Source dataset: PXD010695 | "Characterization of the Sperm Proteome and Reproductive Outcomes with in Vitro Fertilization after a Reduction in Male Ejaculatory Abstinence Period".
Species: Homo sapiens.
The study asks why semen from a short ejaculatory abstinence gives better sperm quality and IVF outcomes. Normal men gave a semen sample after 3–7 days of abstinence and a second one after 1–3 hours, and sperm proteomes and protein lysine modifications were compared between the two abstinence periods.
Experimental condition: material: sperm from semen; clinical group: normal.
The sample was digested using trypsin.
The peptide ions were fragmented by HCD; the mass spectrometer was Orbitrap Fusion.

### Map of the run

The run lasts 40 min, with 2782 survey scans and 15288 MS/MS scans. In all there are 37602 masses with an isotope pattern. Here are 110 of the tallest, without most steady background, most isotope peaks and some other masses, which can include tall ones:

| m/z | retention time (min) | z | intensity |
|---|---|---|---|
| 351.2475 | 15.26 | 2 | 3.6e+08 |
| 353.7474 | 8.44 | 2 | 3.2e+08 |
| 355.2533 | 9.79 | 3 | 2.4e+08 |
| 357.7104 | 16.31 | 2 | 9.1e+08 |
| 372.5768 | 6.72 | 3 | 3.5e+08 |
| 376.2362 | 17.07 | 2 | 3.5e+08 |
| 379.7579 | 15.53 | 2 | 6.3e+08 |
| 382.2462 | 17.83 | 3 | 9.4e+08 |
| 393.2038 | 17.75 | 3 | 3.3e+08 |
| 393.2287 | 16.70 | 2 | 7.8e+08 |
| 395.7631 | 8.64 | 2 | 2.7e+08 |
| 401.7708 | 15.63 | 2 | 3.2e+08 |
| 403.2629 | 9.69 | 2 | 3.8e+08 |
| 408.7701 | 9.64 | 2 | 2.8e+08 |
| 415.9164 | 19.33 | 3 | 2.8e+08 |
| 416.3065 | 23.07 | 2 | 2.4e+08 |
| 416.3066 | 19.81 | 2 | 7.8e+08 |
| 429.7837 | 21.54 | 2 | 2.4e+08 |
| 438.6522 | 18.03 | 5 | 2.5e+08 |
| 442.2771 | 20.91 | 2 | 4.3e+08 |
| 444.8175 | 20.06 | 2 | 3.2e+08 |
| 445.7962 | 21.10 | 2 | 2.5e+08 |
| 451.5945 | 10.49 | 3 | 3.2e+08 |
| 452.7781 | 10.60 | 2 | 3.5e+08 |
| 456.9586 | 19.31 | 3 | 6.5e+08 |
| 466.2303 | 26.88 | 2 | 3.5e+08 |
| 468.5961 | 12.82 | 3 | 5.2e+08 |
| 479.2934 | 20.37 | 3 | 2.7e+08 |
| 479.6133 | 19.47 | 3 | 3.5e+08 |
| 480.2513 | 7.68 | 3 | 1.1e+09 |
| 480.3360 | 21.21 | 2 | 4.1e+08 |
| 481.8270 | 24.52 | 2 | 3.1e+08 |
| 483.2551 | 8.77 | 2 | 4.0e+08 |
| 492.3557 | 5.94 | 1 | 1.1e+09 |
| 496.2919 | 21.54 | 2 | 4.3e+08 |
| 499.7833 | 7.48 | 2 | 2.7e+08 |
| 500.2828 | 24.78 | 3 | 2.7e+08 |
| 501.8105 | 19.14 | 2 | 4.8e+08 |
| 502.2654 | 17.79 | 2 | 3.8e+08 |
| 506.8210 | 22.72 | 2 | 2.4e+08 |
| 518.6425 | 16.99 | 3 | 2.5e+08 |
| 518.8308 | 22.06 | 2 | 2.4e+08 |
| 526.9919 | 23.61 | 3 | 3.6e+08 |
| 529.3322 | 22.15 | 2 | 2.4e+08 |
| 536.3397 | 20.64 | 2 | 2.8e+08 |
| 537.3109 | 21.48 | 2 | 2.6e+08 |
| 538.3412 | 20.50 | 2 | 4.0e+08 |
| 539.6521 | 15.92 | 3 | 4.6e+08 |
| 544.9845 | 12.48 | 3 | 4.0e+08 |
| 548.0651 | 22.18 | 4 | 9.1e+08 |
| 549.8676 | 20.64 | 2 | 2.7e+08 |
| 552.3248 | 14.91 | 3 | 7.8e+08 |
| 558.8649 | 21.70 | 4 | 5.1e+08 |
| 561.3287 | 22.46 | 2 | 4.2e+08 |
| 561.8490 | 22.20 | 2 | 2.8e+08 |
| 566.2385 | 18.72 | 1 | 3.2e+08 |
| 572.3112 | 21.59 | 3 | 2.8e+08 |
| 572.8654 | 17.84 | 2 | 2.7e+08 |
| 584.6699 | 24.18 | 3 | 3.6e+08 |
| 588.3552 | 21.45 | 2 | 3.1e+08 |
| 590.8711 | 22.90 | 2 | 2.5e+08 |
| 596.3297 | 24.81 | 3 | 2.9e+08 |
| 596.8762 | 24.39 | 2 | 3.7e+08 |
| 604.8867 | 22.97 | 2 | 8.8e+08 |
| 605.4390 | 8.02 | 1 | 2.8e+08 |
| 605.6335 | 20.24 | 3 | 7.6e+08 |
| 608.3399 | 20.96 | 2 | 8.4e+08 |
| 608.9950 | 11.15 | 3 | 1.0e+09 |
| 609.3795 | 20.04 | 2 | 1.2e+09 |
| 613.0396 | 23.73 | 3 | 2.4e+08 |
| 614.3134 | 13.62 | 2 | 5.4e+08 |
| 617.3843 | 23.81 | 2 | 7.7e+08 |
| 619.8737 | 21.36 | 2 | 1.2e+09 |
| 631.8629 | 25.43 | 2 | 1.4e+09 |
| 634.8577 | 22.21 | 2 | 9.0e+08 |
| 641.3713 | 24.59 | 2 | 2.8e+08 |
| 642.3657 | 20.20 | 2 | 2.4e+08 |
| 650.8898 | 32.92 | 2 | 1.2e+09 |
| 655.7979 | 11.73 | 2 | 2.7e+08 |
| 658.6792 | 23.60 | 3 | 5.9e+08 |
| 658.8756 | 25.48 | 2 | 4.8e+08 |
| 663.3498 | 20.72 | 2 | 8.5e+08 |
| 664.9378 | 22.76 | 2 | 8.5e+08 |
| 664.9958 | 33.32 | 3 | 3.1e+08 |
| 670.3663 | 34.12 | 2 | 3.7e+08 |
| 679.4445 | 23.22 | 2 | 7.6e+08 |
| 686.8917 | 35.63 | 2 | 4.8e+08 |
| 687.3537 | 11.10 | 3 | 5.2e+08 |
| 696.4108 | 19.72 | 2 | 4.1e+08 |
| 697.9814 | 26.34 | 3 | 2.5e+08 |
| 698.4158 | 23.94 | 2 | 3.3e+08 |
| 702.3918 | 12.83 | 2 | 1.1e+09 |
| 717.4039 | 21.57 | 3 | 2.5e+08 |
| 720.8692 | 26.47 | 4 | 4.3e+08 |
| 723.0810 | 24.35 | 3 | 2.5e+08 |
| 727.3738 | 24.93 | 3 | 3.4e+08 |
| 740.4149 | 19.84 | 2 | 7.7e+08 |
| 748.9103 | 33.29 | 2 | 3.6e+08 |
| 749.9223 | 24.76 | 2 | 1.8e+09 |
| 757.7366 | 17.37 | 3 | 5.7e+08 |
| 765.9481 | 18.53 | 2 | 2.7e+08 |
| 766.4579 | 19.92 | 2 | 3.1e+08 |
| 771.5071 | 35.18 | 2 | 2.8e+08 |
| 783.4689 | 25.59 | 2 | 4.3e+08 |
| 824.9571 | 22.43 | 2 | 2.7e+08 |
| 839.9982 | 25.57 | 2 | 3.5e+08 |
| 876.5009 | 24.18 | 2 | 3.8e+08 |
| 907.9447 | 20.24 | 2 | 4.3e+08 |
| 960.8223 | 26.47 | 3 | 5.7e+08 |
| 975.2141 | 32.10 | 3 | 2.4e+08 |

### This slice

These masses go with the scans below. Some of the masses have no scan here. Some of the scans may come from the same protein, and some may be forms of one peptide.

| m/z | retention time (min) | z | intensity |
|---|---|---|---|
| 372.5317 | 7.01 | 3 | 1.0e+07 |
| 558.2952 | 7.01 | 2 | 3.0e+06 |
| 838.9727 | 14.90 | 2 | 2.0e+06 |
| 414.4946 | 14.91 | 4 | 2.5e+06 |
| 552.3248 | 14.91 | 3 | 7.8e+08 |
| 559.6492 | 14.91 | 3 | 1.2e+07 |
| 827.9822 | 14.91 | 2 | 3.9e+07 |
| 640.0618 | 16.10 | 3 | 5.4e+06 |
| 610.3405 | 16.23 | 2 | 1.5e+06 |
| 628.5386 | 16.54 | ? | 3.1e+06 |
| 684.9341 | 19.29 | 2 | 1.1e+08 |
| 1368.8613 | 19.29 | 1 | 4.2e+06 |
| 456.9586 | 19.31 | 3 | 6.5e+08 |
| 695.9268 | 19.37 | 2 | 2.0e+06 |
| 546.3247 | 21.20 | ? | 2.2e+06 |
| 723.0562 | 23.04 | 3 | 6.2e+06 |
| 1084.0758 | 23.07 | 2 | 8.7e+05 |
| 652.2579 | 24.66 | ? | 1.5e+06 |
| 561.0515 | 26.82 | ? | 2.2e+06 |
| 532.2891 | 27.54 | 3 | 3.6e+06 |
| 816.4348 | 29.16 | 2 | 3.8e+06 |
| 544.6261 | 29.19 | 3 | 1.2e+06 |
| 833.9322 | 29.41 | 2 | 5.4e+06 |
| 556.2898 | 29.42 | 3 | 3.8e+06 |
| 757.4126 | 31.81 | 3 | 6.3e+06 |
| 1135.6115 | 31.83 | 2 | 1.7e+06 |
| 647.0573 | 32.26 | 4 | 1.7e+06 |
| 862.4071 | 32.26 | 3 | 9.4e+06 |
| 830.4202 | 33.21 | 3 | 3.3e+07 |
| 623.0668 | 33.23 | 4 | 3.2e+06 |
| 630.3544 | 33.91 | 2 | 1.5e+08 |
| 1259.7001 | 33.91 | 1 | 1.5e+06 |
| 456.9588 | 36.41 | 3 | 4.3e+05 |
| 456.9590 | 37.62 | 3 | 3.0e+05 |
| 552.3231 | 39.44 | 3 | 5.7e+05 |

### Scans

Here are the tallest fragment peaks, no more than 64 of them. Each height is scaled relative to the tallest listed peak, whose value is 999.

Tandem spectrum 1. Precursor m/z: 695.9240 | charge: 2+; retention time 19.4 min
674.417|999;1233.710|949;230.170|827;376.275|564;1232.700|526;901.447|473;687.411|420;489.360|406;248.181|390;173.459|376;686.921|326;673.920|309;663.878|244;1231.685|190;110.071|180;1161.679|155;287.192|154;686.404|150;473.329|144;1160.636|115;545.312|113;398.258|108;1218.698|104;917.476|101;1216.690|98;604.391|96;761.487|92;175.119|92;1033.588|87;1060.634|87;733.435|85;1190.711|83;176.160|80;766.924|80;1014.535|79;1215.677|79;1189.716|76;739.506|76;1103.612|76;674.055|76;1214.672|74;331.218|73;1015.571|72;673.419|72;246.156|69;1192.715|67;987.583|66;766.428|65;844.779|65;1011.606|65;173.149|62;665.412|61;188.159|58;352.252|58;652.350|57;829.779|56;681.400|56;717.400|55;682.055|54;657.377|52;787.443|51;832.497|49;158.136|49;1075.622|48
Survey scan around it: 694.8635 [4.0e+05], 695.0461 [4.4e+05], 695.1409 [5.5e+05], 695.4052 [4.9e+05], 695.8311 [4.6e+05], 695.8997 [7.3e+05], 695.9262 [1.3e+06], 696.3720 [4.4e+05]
Explained peaks: 110.071 [imm(H)], 230.170 [whole tag], 331.218 [b1], 376.275 [y1], 473.329 [a3], 489.360 [y2], 652.350 [b4], 686.921 [precursor-18(2+)], 687.411 [precursor-17(2+)], 739.506 [y4], 987.583 [a7], 1015.571 [b7], 1060.634 [y7]
First choice: [TMT6plex]-TLGEHIIK[TMT6plex] plus a sodium ion in place of a proton (+21.982 Da), site not determined
Confidence: 90%
Protein: A-kinase anchor protein 3 (AKAP3, O75969)

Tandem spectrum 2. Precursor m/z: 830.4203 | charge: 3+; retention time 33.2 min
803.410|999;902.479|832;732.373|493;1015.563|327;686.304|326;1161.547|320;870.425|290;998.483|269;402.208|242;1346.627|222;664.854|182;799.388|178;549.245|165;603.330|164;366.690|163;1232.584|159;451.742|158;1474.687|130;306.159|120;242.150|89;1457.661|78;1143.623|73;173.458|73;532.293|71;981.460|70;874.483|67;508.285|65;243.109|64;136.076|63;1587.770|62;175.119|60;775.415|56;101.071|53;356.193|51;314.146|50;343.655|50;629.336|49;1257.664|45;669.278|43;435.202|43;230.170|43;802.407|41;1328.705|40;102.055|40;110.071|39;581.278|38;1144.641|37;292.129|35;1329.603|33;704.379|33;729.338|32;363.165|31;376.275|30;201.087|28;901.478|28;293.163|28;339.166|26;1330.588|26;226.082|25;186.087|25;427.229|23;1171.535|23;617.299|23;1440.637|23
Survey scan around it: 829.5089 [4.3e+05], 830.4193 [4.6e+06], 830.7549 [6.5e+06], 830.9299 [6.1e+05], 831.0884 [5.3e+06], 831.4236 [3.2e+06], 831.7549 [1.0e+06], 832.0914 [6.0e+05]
Explained peaks: 101.071 [imm(Q)], 102.055 [imm(E)], 110.071 [imm(H)], 136.076 [imm(Y)], 175.119 [y1], 186.087 [int. NA], 201.087 [int. AE], 230.170 [whole tag], 242.150 [int. LQ], 243.109 [int. QN], 292.129 [int. YQ], 306.159 [y2], 314.146 [int. QNA], 343.655 [y5(2+)], 356.193 [int. LQN], 363.165 [int. AYQ], 427.229 [int. LQNA], 435.202 [y3], 532.293 [b4], 549.245 [y4], 581.278 [y9(2+)], 603.330 [b5], 669.278 [y5-17], 686.304 [y5], 704.379 [a6], 729.338 [y12-17(2+)], 732.373 [b6], 775.415 [a7], 799.388 [y6], 803.410 [b7], 870.425 [y7], 874.483 [a8], 902.479 [b8], 981.460 [y8-17], 998.483 [y8], 1015.563 [b9], 1143.623 [b10], 1161.547 [y9], 1232.584 [y10], 1257.664 [b11], 1328.705 [b12], 1329.603 [y11-17], 1346.627 [y11], 1457.661 [y12-17], 1474.687 [y12], 1587.770 [y13]
First choice: [TMT6plex]-GTGSAEAVLQNAYQAIHNEMR
Confidence: 99%
Protein: A-kinase anchor protein 3 (AKAP3, O75969)

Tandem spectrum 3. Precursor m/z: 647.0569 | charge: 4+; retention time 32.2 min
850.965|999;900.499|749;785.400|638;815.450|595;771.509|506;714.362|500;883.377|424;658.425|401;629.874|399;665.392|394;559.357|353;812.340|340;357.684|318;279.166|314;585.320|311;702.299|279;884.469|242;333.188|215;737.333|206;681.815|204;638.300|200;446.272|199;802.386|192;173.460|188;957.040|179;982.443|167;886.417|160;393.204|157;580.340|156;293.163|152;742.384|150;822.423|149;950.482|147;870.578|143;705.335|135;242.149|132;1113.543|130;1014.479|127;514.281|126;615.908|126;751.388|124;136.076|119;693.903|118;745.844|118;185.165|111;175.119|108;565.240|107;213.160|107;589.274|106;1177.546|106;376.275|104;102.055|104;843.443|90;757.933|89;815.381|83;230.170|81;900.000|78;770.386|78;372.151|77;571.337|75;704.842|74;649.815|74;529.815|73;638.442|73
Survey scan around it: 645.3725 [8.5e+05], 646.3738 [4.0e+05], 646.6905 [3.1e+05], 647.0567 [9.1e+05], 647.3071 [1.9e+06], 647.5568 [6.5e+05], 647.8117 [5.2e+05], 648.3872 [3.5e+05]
Explained peaks: 102.055 [imm(E)], 136.076 [imm(Y)], 175.119 [y1], 230.170 [whole tag], 514.281 [b4-98], 565.240 [y4], 585.320 [b5-98], 589.274 [y9(2+)], 638.300 [y5-64], 649.815 [y11-64(2+)], 681.815 [y11(2+)], 702.299 [y5], 714.362 [b6-98], 737.333 [y12-17(2+)], 745.844 [y12(2+)], 751.388 [y6-64], 770.386 [y13-64(2+)], 785.400 [b7-98], 802.386 [y13(2+)], 812.340 [b6], 815.381 [y6], 822.423 [y7-64], 883.377 [b7], 884.469 [b8-98], 886.417 [y7], 950.482 [y8-64], 982.443 [b8], 1014.479 [y8], 1113.543 [y9-64], 1177.546 [y9]
First choice: [TMT6plex]-GTGS[Phospho]AEAVLQNAYQAIHNEM[Oxidation]R
Confidence: 80%
Other contenders: [TMT6plex]-GT[Phospho]GSAEAVLQNAYQAIHNEM[Oxidation]R [15%]
Too few site-determining ions to place the modification firmly.
Protein: A-kinase anchor protein 3 (AKAP3, O75969)

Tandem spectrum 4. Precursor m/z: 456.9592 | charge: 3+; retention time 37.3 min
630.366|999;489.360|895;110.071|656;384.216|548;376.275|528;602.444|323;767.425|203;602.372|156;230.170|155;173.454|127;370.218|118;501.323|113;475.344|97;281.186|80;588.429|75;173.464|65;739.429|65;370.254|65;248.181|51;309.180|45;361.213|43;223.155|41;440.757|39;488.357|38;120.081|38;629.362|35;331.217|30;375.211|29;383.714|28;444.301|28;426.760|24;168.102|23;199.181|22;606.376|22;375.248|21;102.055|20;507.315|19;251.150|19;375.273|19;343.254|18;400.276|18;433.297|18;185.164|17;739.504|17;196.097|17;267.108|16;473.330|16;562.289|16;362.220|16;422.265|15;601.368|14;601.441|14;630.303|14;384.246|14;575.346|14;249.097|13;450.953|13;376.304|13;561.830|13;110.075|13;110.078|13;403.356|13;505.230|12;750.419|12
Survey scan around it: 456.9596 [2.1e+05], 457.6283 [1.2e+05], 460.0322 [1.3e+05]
Relative to scan 1, the neutral mass is about 21.98 Da lighter. Recurring here: that scan's b1, y1, y2 and y4. Shifted by that mass: that scan's b4 to 630.366.
Explained peaks: 102.055 [imm(E)], 110.071 [imm(H)], 223.155 [int. HI-28], 230.170 [whole tag], 249.097 [int. EH-18], 251.150 [int. HI], 267.108 [int. EH], 331.217 [b1], 370.254 [y4(2+)], 375.211 [b5-18(2+)], 376.275 [y1], 384.216 [b5(2+)], 440.757 [b6(2+)], 444.301 [b2], 450.953 [precursor-18(3+)], 473.330 [a3], 489.360 [y2], 501.323 [b3], 602.372 [a4], 602.444 [y3], 630.366 [b4], 739.429 [a5], 739.504 [y4], 767.425 [b5]
First choice: [TMT6plex]-TLGEHIIK[TMT6plex]
Confidence: 99%
Protein: A-kinase anchor protein 3 (AKAP3, O75969)

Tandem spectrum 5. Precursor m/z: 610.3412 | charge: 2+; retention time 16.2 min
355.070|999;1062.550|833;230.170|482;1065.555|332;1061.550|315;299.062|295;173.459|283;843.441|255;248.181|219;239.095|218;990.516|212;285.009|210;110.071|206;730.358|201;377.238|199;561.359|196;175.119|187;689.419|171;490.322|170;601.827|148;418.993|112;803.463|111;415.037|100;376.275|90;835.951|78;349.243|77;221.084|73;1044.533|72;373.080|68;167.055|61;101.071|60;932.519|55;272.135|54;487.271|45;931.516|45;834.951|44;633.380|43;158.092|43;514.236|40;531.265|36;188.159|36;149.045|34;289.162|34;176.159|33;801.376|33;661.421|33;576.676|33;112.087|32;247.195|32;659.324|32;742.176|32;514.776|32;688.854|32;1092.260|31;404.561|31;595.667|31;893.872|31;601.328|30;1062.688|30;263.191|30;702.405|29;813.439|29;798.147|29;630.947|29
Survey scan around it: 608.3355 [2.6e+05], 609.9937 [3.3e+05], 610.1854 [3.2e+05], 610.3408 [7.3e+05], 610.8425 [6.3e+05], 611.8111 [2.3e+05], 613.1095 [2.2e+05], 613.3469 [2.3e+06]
Explained peaks: 101.071 [imm(Q)], 112.087 [imm(R-17)], 158.092 [y1-17], 175.119 [y1], 230.170 [whole tag], 272.135 [y2-17], 289.162 [y2], 349.243 [a1], 377.238 [b1], 490.322 [b2], 514.236 [y4-17], 531.265 [y4], 561.359 [b3], 601.827 [precursor-17(2+)], 659.324 [y5], 661.421 [a4], 689.419 [b4], 730.358 [y6], 803.463 [b5], 843.441 [y7], 931.516 [b6]
First choice: [TMT6plex]-FIAQNQNR
Confidence: 99%
Protein: Melanoma-associated antigen D4 (MAGED4, Q96JG8)

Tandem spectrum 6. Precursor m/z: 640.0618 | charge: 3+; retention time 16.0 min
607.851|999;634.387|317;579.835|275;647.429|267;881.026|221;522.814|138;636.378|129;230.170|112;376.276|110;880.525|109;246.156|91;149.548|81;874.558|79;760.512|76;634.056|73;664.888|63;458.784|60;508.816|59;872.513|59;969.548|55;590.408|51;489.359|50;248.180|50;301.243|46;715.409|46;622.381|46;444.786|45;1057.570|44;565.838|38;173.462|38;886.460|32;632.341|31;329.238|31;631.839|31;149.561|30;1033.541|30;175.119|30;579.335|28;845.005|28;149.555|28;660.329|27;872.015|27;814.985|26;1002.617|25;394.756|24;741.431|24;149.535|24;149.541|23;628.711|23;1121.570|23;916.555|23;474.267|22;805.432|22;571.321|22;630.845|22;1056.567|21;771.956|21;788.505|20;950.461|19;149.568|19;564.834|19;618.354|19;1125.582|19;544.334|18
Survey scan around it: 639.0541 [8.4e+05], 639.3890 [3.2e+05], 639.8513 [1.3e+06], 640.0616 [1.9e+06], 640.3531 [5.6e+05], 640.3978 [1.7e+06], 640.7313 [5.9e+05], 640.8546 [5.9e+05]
Explained peaks: 230.170 [whole tag], 376.276 [y1], 394.756 [b3(2+)], 458.784 [b4(2+)], 489.359 [y2], 522.814 [b5(2+)], 565.838 [y8(2+)], 571.321 [b6-17(2+)], 579.835 [b6(2+)], 590.408 [y3], 634.056 [precursor-18(3+)], 634.387 [precursor-17(3+)], 636.378 [b7(2+)], 647.429 [y4], 664.888 [b8(2+)], 715.409 [b9(2+)], 760.512 [y5], 771.956 [b10(2+)], 788.505 [b3], 874.558 [y6], 916.555 [b4], 1002.617 [y7]
First choice: [TMT6plex]-K[TMT6plex]SNQQNLGTIK[TMT6plex]
Confidence: 99%
Protein: Ribonucleoside-diphosphate reductase large subunit (RRM1, P23921)

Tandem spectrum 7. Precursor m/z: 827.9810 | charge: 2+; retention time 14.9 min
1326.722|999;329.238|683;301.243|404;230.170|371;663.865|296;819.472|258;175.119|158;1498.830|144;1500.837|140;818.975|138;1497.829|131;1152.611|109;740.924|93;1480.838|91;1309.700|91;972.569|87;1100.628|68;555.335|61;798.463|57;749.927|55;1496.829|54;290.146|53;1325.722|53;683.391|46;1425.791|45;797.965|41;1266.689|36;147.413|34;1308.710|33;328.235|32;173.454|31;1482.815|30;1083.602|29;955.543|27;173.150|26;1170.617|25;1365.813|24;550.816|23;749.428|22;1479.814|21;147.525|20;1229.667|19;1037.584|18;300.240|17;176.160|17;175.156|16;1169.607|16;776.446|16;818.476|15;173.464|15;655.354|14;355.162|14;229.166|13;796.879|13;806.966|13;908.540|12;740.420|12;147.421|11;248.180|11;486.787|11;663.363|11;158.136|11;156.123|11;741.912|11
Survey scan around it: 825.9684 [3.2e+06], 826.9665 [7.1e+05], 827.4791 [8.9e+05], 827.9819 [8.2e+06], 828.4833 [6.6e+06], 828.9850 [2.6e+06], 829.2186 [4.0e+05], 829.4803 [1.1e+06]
Explained peaks: 175.119 [y1], 230.170 [whole tag], 290.146 [y2], 301.243 [a1], 329.238 [b1], 355.162 [int. PEQ], 486.787 [y6(2+)], 550.816 [y7(2+)], 555.335 [b3], 655.354 [y9-17(2+)], 663.865 [y9(2+)], 683.391 [b4], 740.924 [b9(2+)], 776.446 [y4], 818.975 [precursor-18(2+)], 819.472 [precursor-17(2+)], 908.540 [int. PEQPVK[TMT6plex]], 955.543 [y6-17], 972.569 [y6], 1083.602 [y7-17], 1100.628 [y7], 1229.667 [y8], 1308.710 [y9-18], 1309.700 [y9-17], 1326.722 [y9], 1365.813 [b8], 1480.838 [b9]
First choice: [TMT6plex]-VPEQPVK[TMT6plex]EDR
Confidence: 99%
Protein: A-kinase anchor protein 3 (AKAP3, O75969)

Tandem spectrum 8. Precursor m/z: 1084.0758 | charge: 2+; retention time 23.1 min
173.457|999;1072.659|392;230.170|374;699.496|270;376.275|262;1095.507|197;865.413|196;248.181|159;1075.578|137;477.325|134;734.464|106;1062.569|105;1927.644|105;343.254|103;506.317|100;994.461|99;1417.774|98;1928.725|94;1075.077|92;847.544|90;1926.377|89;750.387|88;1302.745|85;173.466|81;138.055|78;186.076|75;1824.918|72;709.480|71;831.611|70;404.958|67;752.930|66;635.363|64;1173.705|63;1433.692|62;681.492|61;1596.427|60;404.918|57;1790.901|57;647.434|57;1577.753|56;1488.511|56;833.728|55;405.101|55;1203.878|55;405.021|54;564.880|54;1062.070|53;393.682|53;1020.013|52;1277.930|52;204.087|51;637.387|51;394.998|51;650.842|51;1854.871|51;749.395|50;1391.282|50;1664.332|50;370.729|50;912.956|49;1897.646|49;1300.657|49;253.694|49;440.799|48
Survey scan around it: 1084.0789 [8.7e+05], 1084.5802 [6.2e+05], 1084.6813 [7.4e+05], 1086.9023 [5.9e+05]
Explained peaks: 230.170 [whole tag], 343.254 [b1], 376.275 [y1], 477.325 [y2], 506.317 [b2], 635.363 [b3], 647.434 [y4], 734.464 [y5], 750.387 [b4], 847.544 [y6], 865.413 [b5], 912.956 [y15(2+)], 994.461 [b6], 1072.659 [y9], 1075.077 [precursor-18(2+)], 1075.578 [precursor-17(2+)], 1095.507 [b7], 1173.705 [y10], 1302.745 [y11], 1417.774 [y12], 1433.692 [b11], 1577.753 [b13], 1824.918 [y15]
First choice: [TMT6plex]-LYEDDETPGALSGLTK[TMT6plex]
Confidence: 99%
Protein: A-kinase anchor protein 3 (AKAP3, O75969)

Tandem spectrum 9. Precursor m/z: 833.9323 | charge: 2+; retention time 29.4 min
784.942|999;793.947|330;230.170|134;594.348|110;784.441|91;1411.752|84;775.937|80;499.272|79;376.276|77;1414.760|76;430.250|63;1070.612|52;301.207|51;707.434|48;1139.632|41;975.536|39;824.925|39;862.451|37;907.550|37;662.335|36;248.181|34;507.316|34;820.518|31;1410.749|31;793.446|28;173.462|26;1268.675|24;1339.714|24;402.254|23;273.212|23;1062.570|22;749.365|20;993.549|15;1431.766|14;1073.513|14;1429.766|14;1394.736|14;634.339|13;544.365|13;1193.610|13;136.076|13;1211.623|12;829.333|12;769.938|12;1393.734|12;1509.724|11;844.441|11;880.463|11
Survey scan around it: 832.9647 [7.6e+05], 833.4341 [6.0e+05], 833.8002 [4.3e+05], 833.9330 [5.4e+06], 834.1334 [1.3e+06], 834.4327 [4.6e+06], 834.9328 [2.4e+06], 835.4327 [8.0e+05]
Explained peaks: 136.076 [imm(Y)], 230.170 [whole tag], 273.212 [a1], 301.207 [b1], 376.276 [y1], 402.254 [a2], 430.250 [b2], 499.272 [b3-98], 507.316 [y2], 594.348 [y3], 662.335 [b4-98], 707.434 [y4], 749.365 [b5-98], 784.942 [precursor-98(2+)], 820.518 [y5], 824.925 [precursor-18(2+)], 829.333 [b5-18], 862.451 [b6-98], 907.550 [y6], 975.536 [b7-98], 1062.570 [b8-98], 1070.612 [y7], 1073.513 [b7], 1139.632 [y8-98], 1193.610 [b9-98], 1268.675 [y9-98]
First choice: [TMT6plex]-AES[Phospho]YSLISMK[TMT6plex]
Confidence: 99%
Protein: A-kinase anchor protein 3 (AKAP3, O75969)

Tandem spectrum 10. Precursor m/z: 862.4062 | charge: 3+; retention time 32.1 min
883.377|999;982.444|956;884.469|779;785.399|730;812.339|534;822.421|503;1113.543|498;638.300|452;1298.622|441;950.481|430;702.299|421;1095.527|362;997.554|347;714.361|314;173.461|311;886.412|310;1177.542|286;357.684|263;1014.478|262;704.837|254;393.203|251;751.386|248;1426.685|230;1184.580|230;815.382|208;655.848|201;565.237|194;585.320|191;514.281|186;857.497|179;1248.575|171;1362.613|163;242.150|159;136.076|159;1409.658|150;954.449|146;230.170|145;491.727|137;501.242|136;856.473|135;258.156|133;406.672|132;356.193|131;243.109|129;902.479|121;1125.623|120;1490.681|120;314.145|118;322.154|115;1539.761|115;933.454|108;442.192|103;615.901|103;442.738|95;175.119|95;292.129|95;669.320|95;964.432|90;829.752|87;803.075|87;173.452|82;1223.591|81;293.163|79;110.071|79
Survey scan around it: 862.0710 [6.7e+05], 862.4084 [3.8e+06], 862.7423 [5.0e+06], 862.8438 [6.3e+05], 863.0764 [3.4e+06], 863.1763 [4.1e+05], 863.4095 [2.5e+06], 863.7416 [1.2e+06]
Explained peaks: 110.071 [imm(H)], 136.076 [imm(Y)], 175.119 [y1], 230.170 [whole tag], 242.150 [int. LQ], 243.109 [int. QN], 258.156 [y2-64], 292.129 [int. YQ], 314.145 [int. QNA], 322.154 [y2], 356.193 [int. LQN], 501.242 [y4-64], 514.281 [b4-98], 565.237 [y4], 585.320 [b5-98], 638.300 [y5-64], 702.299 [y5], 714.361 [b6-98], 751.386 [y6-64], 785.399 [b7-98], 812.339 [b6], 815.382 [y6], 822.421 [y7-64], 829.752 [precursor-98(3+)], 883.377 [b7], 884.469 [b8-98], 886.412 [y7], 950.481 [y8-64], 954.449 [a8], 964.432 [b8-18], 982.444 [b8], 997.554 [b9-98], 1014.478 [y8], 1095.527 [b9], 1113.543 [y9-64], 1177.542 [y9], 1184.580 [y10-64], 1223.591 [b10], 1248.575 [y10], 1298.622 [y11-64], 1362.613 [y11], 1426.685 [y12-64], 1490.681 [y12], 1539.761 [y13-64]
First choice: [TMT6plex]-GTGS[Phospho]AEAVLQNAYQAIHNEM[Oxidation]R
Confidence: 70%
Other contenders: [TMT6plex]-GT[Phospho]GSAEAVLQNAYQAIHNEM[Oxidation]R [5%]
Too few site-determining ions to place the modification firmly.
Protein: A-kinase anchor protein 3 (AKAP3, O75969), if the peptide is right

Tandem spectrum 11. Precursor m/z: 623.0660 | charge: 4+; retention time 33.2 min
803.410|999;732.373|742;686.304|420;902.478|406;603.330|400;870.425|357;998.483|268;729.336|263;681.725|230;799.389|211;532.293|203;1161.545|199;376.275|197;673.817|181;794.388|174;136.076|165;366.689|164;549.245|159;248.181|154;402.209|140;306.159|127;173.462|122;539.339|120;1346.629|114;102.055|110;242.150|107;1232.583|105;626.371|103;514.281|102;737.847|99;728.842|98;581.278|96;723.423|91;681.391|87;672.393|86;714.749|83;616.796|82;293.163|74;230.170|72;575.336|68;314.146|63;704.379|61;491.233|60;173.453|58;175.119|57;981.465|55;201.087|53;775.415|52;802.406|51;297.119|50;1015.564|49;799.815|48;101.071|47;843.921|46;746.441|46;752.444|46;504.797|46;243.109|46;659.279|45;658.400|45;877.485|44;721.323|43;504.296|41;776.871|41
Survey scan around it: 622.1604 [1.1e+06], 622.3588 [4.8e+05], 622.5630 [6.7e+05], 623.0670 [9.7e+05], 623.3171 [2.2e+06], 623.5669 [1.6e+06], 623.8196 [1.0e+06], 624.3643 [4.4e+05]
Same neutral mass as scan 2, at another charge and at about the same time. Recurring here: scan 2's y5, y6, y7, y8, y9, y9(2+), y10 and y11.
Explained peaks: 101.071 [imm(Q)], 102.055 [imm(E)], 136.076 [imm(Y)], 175.119 [y1], 201.087 [int. AE], 230.170 [whole tag], 242.150 [int. LQ], 243.109 [int. QN], 306.159 [y2], 314.146 [int. QNA], 491.233 [y8-17(2+)], 504.296 [a4], 514.281 [b4-18], 532.293 [b4], 549.245 [y4], 575.336 [a5], 581.278 [y9(2+)], 603.330 [b5], 616.796 [y10(2+)], 673.817 [y11(2+)], 686.304 [y5], 704.379 [a6], 728.842 [y12-18(2+)], 729.336 [y12-17(2+)], 732.373 [b6], 737.847 [y12(2+)], 775.415 [a7], 794.388 [y13(2+)], 799.389 [y6], 803.410 [b7], 843.921 [y14(2+)], 870.425 [y7], 902.478 [b8], 981.465 [y8-17], 998.483 [y8], 1015.564 [b9], 1161.545 [y9], 1232.583 [y10], 1346.629 [y11]
First choice: [TMT6plex]-GTGSAEAVLQNAYQAIHNEMR
Confidence: 99%
Protein: A-kinase anchor protein 3 (AKAP3, O75969)

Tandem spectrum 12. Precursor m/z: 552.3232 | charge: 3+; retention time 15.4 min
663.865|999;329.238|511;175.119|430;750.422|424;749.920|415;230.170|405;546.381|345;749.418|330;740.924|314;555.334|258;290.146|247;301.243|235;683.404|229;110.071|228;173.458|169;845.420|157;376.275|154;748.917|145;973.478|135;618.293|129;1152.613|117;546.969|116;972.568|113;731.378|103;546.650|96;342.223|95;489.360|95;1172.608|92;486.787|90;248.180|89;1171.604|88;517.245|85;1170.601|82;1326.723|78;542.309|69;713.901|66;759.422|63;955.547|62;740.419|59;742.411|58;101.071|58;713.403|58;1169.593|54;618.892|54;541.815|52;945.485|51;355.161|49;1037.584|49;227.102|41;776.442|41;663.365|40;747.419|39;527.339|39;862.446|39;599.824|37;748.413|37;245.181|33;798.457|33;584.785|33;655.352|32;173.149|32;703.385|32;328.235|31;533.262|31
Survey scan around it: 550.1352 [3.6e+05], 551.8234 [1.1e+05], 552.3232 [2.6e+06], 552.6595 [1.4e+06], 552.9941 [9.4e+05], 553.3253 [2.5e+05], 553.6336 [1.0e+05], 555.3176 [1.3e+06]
Same neutral mass as scan 7, in a different charge state. Recurring here: that scan's b9(2+), y1, y2, y4, y6, y6(2+), y9 and y9(2+).
Explained peaks: 101.071 [imm(Q)], 175.119 [y1], 227.102 [int. PE], 230.170 [whole tag], 290.146 [y2], 301.243 [a1], 329.238 [b1], 355.161 [int. PEQ], 486.787 [y6(2+)], 527.339 [a3], 541.815 [y7-18(2+)], 542.309 [y7-17(2+)], 546.650 [precursor-17(3+)], 555.334 [b3], 618.892 [b7(2+)], 655.352 [y9-17(2+)], 663.865 [y9(2+)], 740.924 [b9(2+)], 759.422 [y4-17], 776.442 [y4], 798.457 [int. PVK[TMT6plex]ED], 955.547 [y6-17], 972.568 [y6], 1326.723 [y9]
First choice: [TMT6plex]-VPEQPVK[TMT6plex]EDR
Confidence: 99%
Protein: A-kinase anchor protein 3 (AKAP3, O75969)

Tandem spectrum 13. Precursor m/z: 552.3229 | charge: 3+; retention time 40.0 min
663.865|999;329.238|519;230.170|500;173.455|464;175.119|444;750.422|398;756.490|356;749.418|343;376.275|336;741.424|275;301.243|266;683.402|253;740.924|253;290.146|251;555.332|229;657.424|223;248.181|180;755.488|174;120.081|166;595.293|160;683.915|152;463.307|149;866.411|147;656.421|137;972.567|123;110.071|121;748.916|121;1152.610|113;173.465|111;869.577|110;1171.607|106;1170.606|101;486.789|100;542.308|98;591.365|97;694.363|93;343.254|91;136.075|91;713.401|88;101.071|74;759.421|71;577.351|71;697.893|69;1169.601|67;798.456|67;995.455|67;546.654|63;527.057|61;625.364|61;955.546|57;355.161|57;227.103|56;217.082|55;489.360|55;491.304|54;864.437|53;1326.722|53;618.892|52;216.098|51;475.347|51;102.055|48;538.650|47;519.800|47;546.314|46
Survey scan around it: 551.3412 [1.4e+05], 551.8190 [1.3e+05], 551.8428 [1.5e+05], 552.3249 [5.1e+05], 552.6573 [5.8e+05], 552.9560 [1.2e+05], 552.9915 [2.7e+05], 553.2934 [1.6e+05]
The same neutral mass as scan 7, in a different charge state, but 25 min later. Recurring here: that scan's b3, b9(2+), y1, y2, y6, y6(2+), y9 and y9(2+).
Explained peaks: 101.071 [imm(Q)], 102.055 [imm(E)], 175.119 [y1], 230.170 [whole tag], 290.146 [y2], 301.243 [a1], 329.238 [b1], 355.161 [int. PEQ], 486.789 [y6(2+)], 542.308 [y7-17(2+)], 546.314 [precursor-18(3+)], 546.654 [precursor-18(3+) iso1], 555.332 [b3], 618.892 [b7(2+)], 663.865 [y9(2+)], 740.924 [b9(2+)], 741.424 [b9(2+) iso1], 759.421 [y4-17], 798.456 [int. PVK[TMT6plex]ED], 955.546 [y6-17], 972.567 [y6], 1326.722 [y9]
First choice: [TMT6plex]-VPEQPVK[TMT6plex]EDR
Confidence: 99%
Protein: A-kinase anchor protein 3 (AKAP3, O75969)

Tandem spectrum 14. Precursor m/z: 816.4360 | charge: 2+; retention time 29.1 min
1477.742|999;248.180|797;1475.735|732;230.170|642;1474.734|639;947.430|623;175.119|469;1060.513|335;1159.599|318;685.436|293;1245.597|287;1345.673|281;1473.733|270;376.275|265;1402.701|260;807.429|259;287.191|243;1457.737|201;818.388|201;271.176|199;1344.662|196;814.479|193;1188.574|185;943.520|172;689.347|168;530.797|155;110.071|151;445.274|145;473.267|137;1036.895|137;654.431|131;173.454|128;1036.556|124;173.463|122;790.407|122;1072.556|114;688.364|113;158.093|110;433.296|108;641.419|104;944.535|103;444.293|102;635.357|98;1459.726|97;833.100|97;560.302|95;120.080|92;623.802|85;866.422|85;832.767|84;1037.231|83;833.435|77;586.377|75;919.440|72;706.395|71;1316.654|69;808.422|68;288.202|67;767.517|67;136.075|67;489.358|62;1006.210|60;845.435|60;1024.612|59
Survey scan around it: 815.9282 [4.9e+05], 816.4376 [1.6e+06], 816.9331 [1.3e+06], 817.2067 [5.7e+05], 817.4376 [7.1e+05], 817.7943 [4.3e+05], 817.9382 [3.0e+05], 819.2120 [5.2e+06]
Explained peaks: 158.093 [y1-17], 175.119 [y1], 230.170 [whole tag], 271.176 [y2-17], 287.191 [b1], 288.202 [y2], 444.293 [y4], 445.274 [a2], 473.267 [b2], 560.302 [b3], 685.436 [y6], 689.347 [b4], 807.429 [precursor-18(2+)], 814.479 [y7], 818.388 [b5], 919.440 [a6], 943.520 [y8], 947.430 [b6], 1060.513 [b7], 1072.556 [y9], 1159.599 [y10], 1188.574 [b8], 1245.597 [b9], 1344.662 [b10], 1345.673 [y11], 1457.737 [b11]
First choice: [TMT6plex]-GWSEEELQGVLR
Confidence: 99%
Protein: Dipeptidase 2 (DPEP2, Q9H4A9)

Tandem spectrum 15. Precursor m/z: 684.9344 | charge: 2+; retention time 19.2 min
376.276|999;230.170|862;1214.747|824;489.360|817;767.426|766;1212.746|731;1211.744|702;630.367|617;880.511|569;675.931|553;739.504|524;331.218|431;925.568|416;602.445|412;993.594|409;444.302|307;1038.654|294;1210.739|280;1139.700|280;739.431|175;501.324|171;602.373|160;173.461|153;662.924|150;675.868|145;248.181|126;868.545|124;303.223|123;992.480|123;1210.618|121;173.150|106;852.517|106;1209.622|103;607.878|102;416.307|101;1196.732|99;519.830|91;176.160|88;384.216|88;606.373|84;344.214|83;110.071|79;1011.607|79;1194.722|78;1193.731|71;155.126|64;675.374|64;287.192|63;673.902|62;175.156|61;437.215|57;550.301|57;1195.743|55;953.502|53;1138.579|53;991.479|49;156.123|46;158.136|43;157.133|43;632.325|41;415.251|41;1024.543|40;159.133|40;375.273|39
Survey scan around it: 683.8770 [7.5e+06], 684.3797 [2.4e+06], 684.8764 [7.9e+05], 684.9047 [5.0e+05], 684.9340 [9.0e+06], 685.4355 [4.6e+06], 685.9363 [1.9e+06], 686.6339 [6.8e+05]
The same neutral mass as scan 4, in a different charge state, but 18 min earlier. Shared peaks include that scan's b3, b4, b5, b5(2+), y1, y2, y3 and y4.
Explained peaks: 110.071 [imm(H)], 230.170 [whole tag], 303.223 [a1], 331.218 [b1], 376.276 [y1], 384.216 [b5(2+)], 416.307 [a2], 437.215 [int. LGEH], 444.302 [b2], 489.360 [y2], 501.324 [b3], 519.830 [y7(2+)], 602.373 [a4], 602.445 [y3], 630.367 [b4], 675.931 [precursor-18(2+)], 739.431 [a5], 739.504 [y4], 767.426 [b5], 852.517 [a6], 868.545 [y5], 880.511 [b6], 925.568 [y6], 993.594 [b7], 1038.654 [y7]
First choice: [TMT6plex]-TLGEHIIK[TMT6plex]
Confidence: 99%
Protein: A-kinase anchor protein 3 (AKAP3, O75969)

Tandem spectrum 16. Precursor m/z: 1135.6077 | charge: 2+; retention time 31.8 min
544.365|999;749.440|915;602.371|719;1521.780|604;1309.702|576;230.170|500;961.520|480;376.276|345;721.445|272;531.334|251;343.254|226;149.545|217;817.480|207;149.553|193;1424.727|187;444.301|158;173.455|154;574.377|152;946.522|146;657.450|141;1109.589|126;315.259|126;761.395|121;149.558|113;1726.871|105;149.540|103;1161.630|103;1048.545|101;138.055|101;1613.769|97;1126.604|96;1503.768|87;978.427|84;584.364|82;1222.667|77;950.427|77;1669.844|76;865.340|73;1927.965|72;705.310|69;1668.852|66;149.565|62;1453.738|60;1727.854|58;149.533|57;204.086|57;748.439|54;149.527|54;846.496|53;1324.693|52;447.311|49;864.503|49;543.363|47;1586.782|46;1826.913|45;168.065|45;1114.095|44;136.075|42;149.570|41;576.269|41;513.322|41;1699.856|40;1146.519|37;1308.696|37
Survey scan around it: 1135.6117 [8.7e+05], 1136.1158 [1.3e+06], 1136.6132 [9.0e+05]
Explained peaks: 136.075 [imm(Y)], 230.170 [whole tag], 315.259 [a1], 343.254 [b1], 376.276 [y1], 444.301 [b2], 447.311 [y2], 513.322 [b3-18], 531.334 [b3], 544.365 [y3], 574.377 [a4], 576.269 [int. PDSLY], 584.364 [b4-18], 602.371 [b4], 657.450 [y4], 705.310 [int. PDSLYE], 721.445 [a5], 749.440 [b5], 761.395 [y11(2+)], 817.480 [y5], 846.496 [b6], 946.522 [y6], 961.520 [b7], 1048.545 [b8], 1109.589 [y7], 1126.604 [precursor-18(2+)], 1161.630 [b9], 1222.667 [y8], 1309.702 [y9], 1324.693 [b10], 1424.727 [y10], 1453.738 [b11], 1503.768 [y11-18], 1521.780 [y11], 1613.769 [b12], 1668.852 [y12], 1669.844 [y12 iso1], 1826.913 [y14], 1927.965 [y15]
First choice: [TMT6plex]-LTSAFPDSLYEC[Carbamidomethyl]LPAK[TMT6plex]
Confidence: 99%
Protein: A-kinase anchor protein 3 (AKAP3, O75969)

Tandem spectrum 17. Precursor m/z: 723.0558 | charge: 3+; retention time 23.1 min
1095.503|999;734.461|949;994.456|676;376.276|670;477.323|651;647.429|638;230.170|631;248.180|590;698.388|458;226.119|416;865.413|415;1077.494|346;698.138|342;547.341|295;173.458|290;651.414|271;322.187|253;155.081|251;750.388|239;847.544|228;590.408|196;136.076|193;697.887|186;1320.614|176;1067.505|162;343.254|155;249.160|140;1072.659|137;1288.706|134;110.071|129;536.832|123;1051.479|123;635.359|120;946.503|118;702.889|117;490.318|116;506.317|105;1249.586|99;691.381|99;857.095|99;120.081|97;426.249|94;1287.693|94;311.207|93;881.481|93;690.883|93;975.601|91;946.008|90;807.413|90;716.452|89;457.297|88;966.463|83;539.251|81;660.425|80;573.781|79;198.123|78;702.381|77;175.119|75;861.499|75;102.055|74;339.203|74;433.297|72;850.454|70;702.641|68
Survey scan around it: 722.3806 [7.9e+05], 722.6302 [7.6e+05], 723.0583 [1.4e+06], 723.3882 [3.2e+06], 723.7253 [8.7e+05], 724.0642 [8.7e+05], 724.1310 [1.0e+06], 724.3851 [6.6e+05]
Same neutral mass as scan 8, in a different charge state and at about the same time. The peaks in common include scan 8's b6, b7, y1, y2, y4, y5, y6 and y9.
Explained peaks: 102.055 [imm(E)], 136.076 [imm(Y)], 155.081 [int. PG], 226.119 [int. PGA], 230.170 [whole tag], 339.203 [int. PGAL], 343.254 [b1], 376.276 [y1], 477.323 [y2], 506.317 [b2], 536.832 [y9(2+)], 590.408 [y3], 635.359 [b3], 647.429 [y4], 716.452 [y5-18], 734.461 [y5], 750.388 [b4], 847.544 [y6], 865.413 [b5], 966.463 [a6], 975.601 [y8], 994.456 [b6], 1067.505 [a7], 1072.659 [y9], 1077.494 [b7-18], 1095.503 [b7], 1249.586 [b9], 1320.614 [b10]
First choice: [TMT6plex]-LYEDDETPGALSGLTK[TMT6plex]
Confidence: 99%
Protein: A-kinase anchor protein 3 (AKAP3, O75969)

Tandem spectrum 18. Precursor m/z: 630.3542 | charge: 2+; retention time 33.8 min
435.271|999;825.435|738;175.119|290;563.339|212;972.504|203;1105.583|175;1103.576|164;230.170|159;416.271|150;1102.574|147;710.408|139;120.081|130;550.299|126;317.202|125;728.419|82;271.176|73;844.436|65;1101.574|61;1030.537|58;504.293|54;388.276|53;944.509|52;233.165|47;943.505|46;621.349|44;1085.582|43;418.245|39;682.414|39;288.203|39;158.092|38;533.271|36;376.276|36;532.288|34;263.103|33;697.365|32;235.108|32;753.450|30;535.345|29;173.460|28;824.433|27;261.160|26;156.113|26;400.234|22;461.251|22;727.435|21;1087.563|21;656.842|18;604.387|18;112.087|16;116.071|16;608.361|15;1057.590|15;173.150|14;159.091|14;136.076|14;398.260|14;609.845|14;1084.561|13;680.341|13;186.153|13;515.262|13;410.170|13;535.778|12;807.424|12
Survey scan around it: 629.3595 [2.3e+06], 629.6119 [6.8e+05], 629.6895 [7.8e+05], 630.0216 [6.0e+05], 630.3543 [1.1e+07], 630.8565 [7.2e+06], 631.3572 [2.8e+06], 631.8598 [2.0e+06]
Explained peaks: 112.087 [imm(R-17)], 120.081 [imm(F)], 158.092 [y1-17], 175.119 [y1], 230.170 [whole tag], 233.165 [int. FI-28], 235.108 [int. FN[Deamidated]-28], 261.160 [int. FI], 263.103 [int. FN[Deamidated]], 271.176 [y2-17], 288.203 [y2], 317.202 [b1], 388.276 [a2], 398.260 [b2-18], 410.170 [int. FFN[Deamidated]], 416.271 [b2], 418.245 [y3-17], 435.271 [y3], 532.288 [y4-18], 533.271 [y4-17], 535.345 [a3], 550.299 [y4], 563.339 [b3], 621.349 [precursor-18(2+)], 680.341 [y5-17], 682.414 [a4], 697.365 [y5], 710.408 [b4], 807.424 [b5-18], 825.435 [b5], 844.436 [y6], 943.505 [y7], 944.509 [a6], 972.504 [b6], 1057.590 [a7], 1085.582 [b7]
First choice: [TMT6plex]-SVFFN[Deamidated]FIR
Confidence: 99%
Protein: A-kinase anchor protein 3 (AKAP3, O75969)

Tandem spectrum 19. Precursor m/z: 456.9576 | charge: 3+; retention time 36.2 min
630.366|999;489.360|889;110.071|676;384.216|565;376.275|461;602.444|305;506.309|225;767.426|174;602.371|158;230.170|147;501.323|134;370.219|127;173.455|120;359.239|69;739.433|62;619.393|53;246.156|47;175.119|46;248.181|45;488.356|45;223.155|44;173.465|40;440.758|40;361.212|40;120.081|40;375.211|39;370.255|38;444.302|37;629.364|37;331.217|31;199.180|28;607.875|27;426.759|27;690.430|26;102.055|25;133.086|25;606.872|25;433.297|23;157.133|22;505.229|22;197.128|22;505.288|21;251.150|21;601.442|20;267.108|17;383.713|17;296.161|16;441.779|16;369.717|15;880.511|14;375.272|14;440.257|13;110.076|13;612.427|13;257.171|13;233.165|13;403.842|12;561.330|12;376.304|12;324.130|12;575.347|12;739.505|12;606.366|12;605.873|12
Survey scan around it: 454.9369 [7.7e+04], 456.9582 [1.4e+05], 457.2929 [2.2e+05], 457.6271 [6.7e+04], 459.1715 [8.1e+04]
The same neutral mass as scan 15, at another charge, but 17 min later. Shared peaks include scan 15's b4, b5, b5(2+), b6, y1, y2, y3 and y4.
Explained peaks: 102.055 [imm(E)], 110.071 [imm(H)], 223.155 [int. HI-28], 230.170 [whole tag], 251.150 [int. HI], 267.108 [int. EH], 324.130 [int. GEH], 331.217 [b1], 370.255 [y4(2+)], 375.211 [b5-18(2+)], 376.275 [y1], 384.216 [b5(2+)], 440.758 [b6(2+)], 444.302 [b2], 489.360 [y2], 501.323 [b3], 602.371 [a4], 602.444 [y3], 630.366 [b4], 739.433 [a5], 739.505 [y4], 767.426 [b5], 880.511 [b6]
First choice: [TMT6plex]-TLGEHIIK[TMT6plex]
Confidence: 99%
Protein: A-kinase anchor protein 3 (AKAP3, O75969)

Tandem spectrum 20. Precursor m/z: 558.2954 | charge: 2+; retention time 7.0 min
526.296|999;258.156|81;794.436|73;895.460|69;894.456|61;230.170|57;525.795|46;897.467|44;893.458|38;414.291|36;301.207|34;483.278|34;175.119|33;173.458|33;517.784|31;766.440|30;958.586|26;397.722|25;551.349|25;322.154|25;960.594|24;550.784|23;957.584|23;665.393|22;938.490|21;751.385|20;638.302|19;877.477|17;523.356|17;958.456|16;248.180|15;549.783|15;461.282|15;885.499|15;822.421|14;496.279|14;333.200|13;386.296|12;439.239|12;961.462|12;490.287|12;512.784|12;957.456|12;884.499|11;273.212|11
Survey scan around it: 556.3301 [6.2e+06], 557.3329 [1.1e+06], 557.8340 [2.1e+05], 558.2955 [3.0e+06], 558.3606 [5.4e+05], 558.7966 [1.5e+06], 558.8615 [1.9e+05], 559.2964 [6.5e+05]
Explained peaks: 175.119 [y1], 230.170 [whole tag], 258.156 [y2-64], 273.212 [a1], 301.207 [b1], 322.154 [y2], 333.200 [b4(2+)], 386.296 [a2], 397.722 [b5(2+)], 414.291 [b2], 523.356 [a3], 526.296 [precursor-64(2+)], 549.783 [precursor-17(2+)], 551.349 [b3], 638.302 [y5-64], 665.393 [b4], 751.385 [y6-64], 766.440 [a5], 794.436 [b5], 877.477 [b6-64]
First choice: [TMT6plex]-AIHNEM[Oxidation]R
Confidence: 99%
Protein: A-kinase anchor protein 3 (AKAP3, O75969)

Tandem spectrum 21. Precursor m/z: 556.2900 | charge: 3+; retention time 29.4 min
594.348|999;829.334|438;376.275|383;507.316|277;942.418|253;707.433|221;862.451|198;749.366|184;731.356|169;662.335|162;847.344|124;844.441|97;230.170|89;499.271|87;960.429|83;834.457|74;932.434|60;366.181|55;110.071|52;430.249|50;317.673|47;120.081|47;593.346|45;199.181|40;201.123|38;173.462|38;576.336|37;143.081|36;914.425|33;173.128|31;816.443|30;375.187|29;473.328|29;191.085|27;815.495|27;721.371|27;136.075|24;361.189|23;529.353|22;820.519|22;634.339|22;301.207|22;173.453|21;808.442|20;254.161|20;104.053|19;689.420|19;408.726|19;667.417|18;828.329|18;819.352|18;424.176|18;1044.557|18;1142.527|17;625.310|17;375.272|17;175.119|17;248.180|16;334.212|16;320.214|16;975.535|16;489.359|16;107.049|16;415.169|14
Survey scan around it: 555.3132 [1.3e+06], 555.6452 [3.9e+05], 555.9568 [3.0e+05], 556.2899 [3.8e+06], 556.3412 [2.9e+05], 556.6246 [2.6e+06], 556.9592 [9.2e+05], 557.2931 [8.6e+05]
Same neutral mass as scan 9, at another charge and at about the same time. Shared peaks include that scan's b1, b2, y1, y2, y3, y4 and y5.
Explained peaks: 104.053 [imm(M)], 136.075 [imm(Y)], 173.128 [int. SL-28], 201.123 [int. SL], 230.170 [whole tag], 254.161 [y2(2+)], 301.207 [b1], 376.275 [y1], 430.249 [b2], 499.271 [b3-98], 507.316 [y2], 576.336 [y3-18], 594.348 [y3], 662.335 [b4-98], 689.420 [y4-18], 707.433 [y4], 749.366 [b5-98], 819.352 [a5], 820.519 [y5], 829.334 [b5-18], 847.344 [b5], 862.451 [b6-98], 932.434 [a6], 942.418 [b6-18], 960.429 [b6], 975.535 [b7-98], 1142.527 [b8-18]
First choice: [TMT6plex]-AES[Phospho]YSLISMK[TMT6plex]
Confidence: 99%
Protein: A-kinase anchor protein 3 (AKAP3, O75969)

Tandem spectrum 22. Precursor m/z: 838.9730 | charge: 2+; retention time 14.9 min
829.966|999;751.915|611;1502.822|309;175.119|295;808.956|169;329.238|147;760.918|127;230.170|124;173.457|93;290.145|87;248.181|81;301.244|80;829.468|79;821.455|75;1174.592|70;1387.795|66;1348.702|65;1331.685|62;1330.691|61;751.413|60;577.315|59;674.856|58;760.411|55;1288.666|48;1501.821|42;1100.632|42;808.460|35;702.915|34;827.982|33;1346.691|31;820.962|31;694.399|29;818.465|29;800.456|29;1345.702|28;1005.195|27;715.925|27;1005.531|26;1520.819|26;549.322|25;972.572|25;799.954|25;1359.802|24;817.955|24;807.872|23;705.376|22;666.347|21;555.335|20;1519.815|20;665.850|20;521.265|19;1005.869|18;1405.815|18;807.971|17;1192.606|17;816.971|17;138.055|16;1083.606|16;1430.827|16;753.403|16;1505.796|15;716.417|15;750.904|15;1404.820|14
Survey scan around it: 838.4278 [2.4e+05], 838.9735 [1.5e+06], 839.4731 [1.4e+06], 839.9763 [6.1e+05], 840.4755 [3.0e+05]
Compared with scan 12, this peptide measures about 21.98 Da heavier. The peaks in common include scan 12's b1, y1, y2 and y6. Shifted by that mass, divided by the ion's charge: that scan's b3 to 577.315, b9(2+) to 751.915, y9 to 1348.702, y9(2+) to 674.856.
Explained peaks: 175.119 [y1], 230.170 [whole tag], 290.145 [y2], 301.244 [a1], 329.238 [b1], 549.322 [a3], 577.315 [b3], 665.850 [y9-18(2+)], 666.347 [y9-17(2+)], 674.856 [y9(2+)], 694.399 [b8(2+)], 705.376 [b4], 751.915 [b9(2+)], 829.966 [precursor-18(2+)], 972.572 [y6], 1083.606 [y7-17], 1100.632 [y7], 1330.691 [y9-18], 1331.685 [y9-17], 1348.702 [y9], 1359.802 [a8], 1387.795 [b8], 1502.822 [b9]
First choice: [TMT6plex]-VPEQPVK[TMT6plex]EDR plus a sodium ion in place of a proton (+21.982 Da), site not determined
Confidence: 90%
Protein: A-kinase anchor protein 3 (AKAP3, O75969)

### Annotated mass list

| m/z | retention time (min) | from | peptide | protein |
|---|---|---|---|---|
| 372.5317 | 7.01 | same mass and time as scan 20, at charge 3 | [TMT6plex]-AIHNEM[Oxidation]R | AKAP3 |
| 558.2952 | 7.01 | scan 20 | [TMT6plex]-AIHNEM[Oxidation]R | AKAP3 |
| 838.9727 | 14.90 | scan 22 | [TMT6plex]-VPEQPVK[TMT6plex]EDR, carrying a sodium ion in place of a proton (+21.982 Da) at an undetermined site | AKAP3 |
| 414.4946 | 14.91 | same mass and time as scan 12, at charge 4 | [TMT6plex]-VPEQPVK[TMT6plex]EDR | AKAP3 |
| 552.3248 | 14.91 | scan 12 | [TMT6plex]-VPEQPVK[TMT6plex]EDR | AKAP3 |
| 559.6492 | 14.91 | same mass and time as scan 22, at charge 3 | [TMT6plex]-VPEQPVK[TMT6plex]EDR plus a sodium ion in place of a proton (+21.982 Da), site not determined | AKAP3 |
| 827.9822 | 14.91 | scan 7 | [TMT6plex]-VPEQPVK[TMT6plex]EDR | AKAP3 |
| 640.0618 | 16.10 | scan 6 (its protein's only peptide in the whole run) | [TMT6plex]-K[TMT6plex]SNQQNLGTIK[TMT6plex] | RRM1 (rests on one peptide) |
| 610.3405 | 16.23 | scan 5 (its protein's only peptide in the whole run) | [TMT6plex]-FIAQNQNR | MAGED4 (rests on one peptide) |
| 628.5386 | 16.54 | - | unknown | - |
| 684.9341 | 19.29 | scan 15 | [TMT6plex]-TLGEHIIK[TMT6plex] | AKAP3 |
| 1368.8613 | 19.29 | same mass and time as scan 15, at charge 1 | [TMT6plex]-TLGEHIIK[TMT6plex] | AKAP3 |
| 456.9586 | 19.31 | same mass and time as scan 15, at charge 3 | [TMT6plex]-TLGEHIIK[TMT6plex] | AKAP3 |
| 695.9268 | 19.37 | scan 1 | [TMT6plex]-TLGEHIIK[TMT6plex] + a sodium ion in place of a proton (+21.982 Da) (site open) | AKAP3 |
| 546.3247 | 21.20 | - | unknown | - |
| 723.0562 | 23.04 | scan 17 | [TMT6plex]-LYEDDETPGALSGLTK[TMT6plex] | AKAP3 |
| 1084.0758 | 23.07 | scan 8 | [TMT6plex]-LYEDDETPGALSGLTK[TMT6plex] | AKAP3 |
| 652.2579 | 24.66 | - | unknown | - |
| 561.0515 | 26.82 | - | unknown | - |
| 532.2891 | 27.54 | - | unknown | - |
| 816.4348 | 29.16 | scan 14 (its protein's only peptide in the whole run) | [TMT6plex]-GWSEEELQGVLR | DPEP2 (rests on one peptide) |
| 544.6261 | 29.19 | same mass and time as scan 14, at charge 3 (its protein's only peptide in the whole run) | [TMT6plex]-GWSEEELQGVLR | DPEP2 (rests on one peptide) |
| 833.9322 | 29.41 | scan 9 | [TMT6plex]-AES[Phospho]YSLISMK[TMT6plex] | AKAP3 |
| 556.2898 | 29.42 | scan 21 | [TMT6plex]-AES[Phospho]YSLISMK[TMT6plex] | AKAP3 |
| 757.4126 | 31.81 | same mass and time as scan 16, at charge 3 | [TMT6plex]-LTSAFPDSLYEC[Carbamidomethyl]LPAK[TMT6plex] | AKAP3 |
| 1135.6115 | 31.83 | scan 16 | [TMT6plex]-LTSAFPDSLYEC[Carbamidomethyl]LPAK[TMT6plex] | AKAP3 |
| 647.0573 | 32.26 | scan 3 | [TMT6plex]-GTGS[Phospho]AEAVLQNAYQAIHNEM[Oxidation]R (site uncertain) | AKAP3 |
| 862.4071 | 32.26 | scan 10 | [TMT6plex]-GTGS[Phospho]AEAVLQNAYQAIHNEM[Oxidation]R (uncertain) | AKAP3, if the peptide is right |
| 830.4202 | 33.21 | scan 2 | [TMT6plex]-GTGSAEAVLQNAYQAIHNEMR | AKAP3 |
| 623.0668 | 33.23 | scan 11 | [TMT6plex]-GTGSAEAVLQNAYQAIHNEMR | AKAP3 |
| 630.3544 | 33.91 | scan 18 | [TMT6plex]-SVFFN[Deamidated]FIR | AKAP3 |
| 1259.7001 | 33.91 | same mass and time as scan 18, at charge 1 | [TMT6plex]-SVFFN[Deamidated]FIR | AKAP3 |
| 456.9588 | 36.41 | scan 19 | [TMT6plex]-TLGEHIIK[TMT6plex] | AKAP3 |
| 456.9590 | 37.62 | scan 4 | [TMT6plex]-TLGEHIIK[TMT6plex] | AKAP3 |
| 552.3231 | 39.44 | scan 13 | [TMT6plex]-VPEQPVK[TMT6plex]EDR | AKAP3 |

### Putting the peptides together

- Scans 1, 2, 3, 4, 7, 8, 9, 11, 12, 13, 15, 16, 17, 18, 19, 20, 21 and 22: 8 peptides of A-kinase anchor protein 3 (AKAP3, O75969). These scans cover residues 401-410, 448-455, 592-599, 617-626, 640-655 and 706-742 of its 853 residues. Scan 10 may belong here too.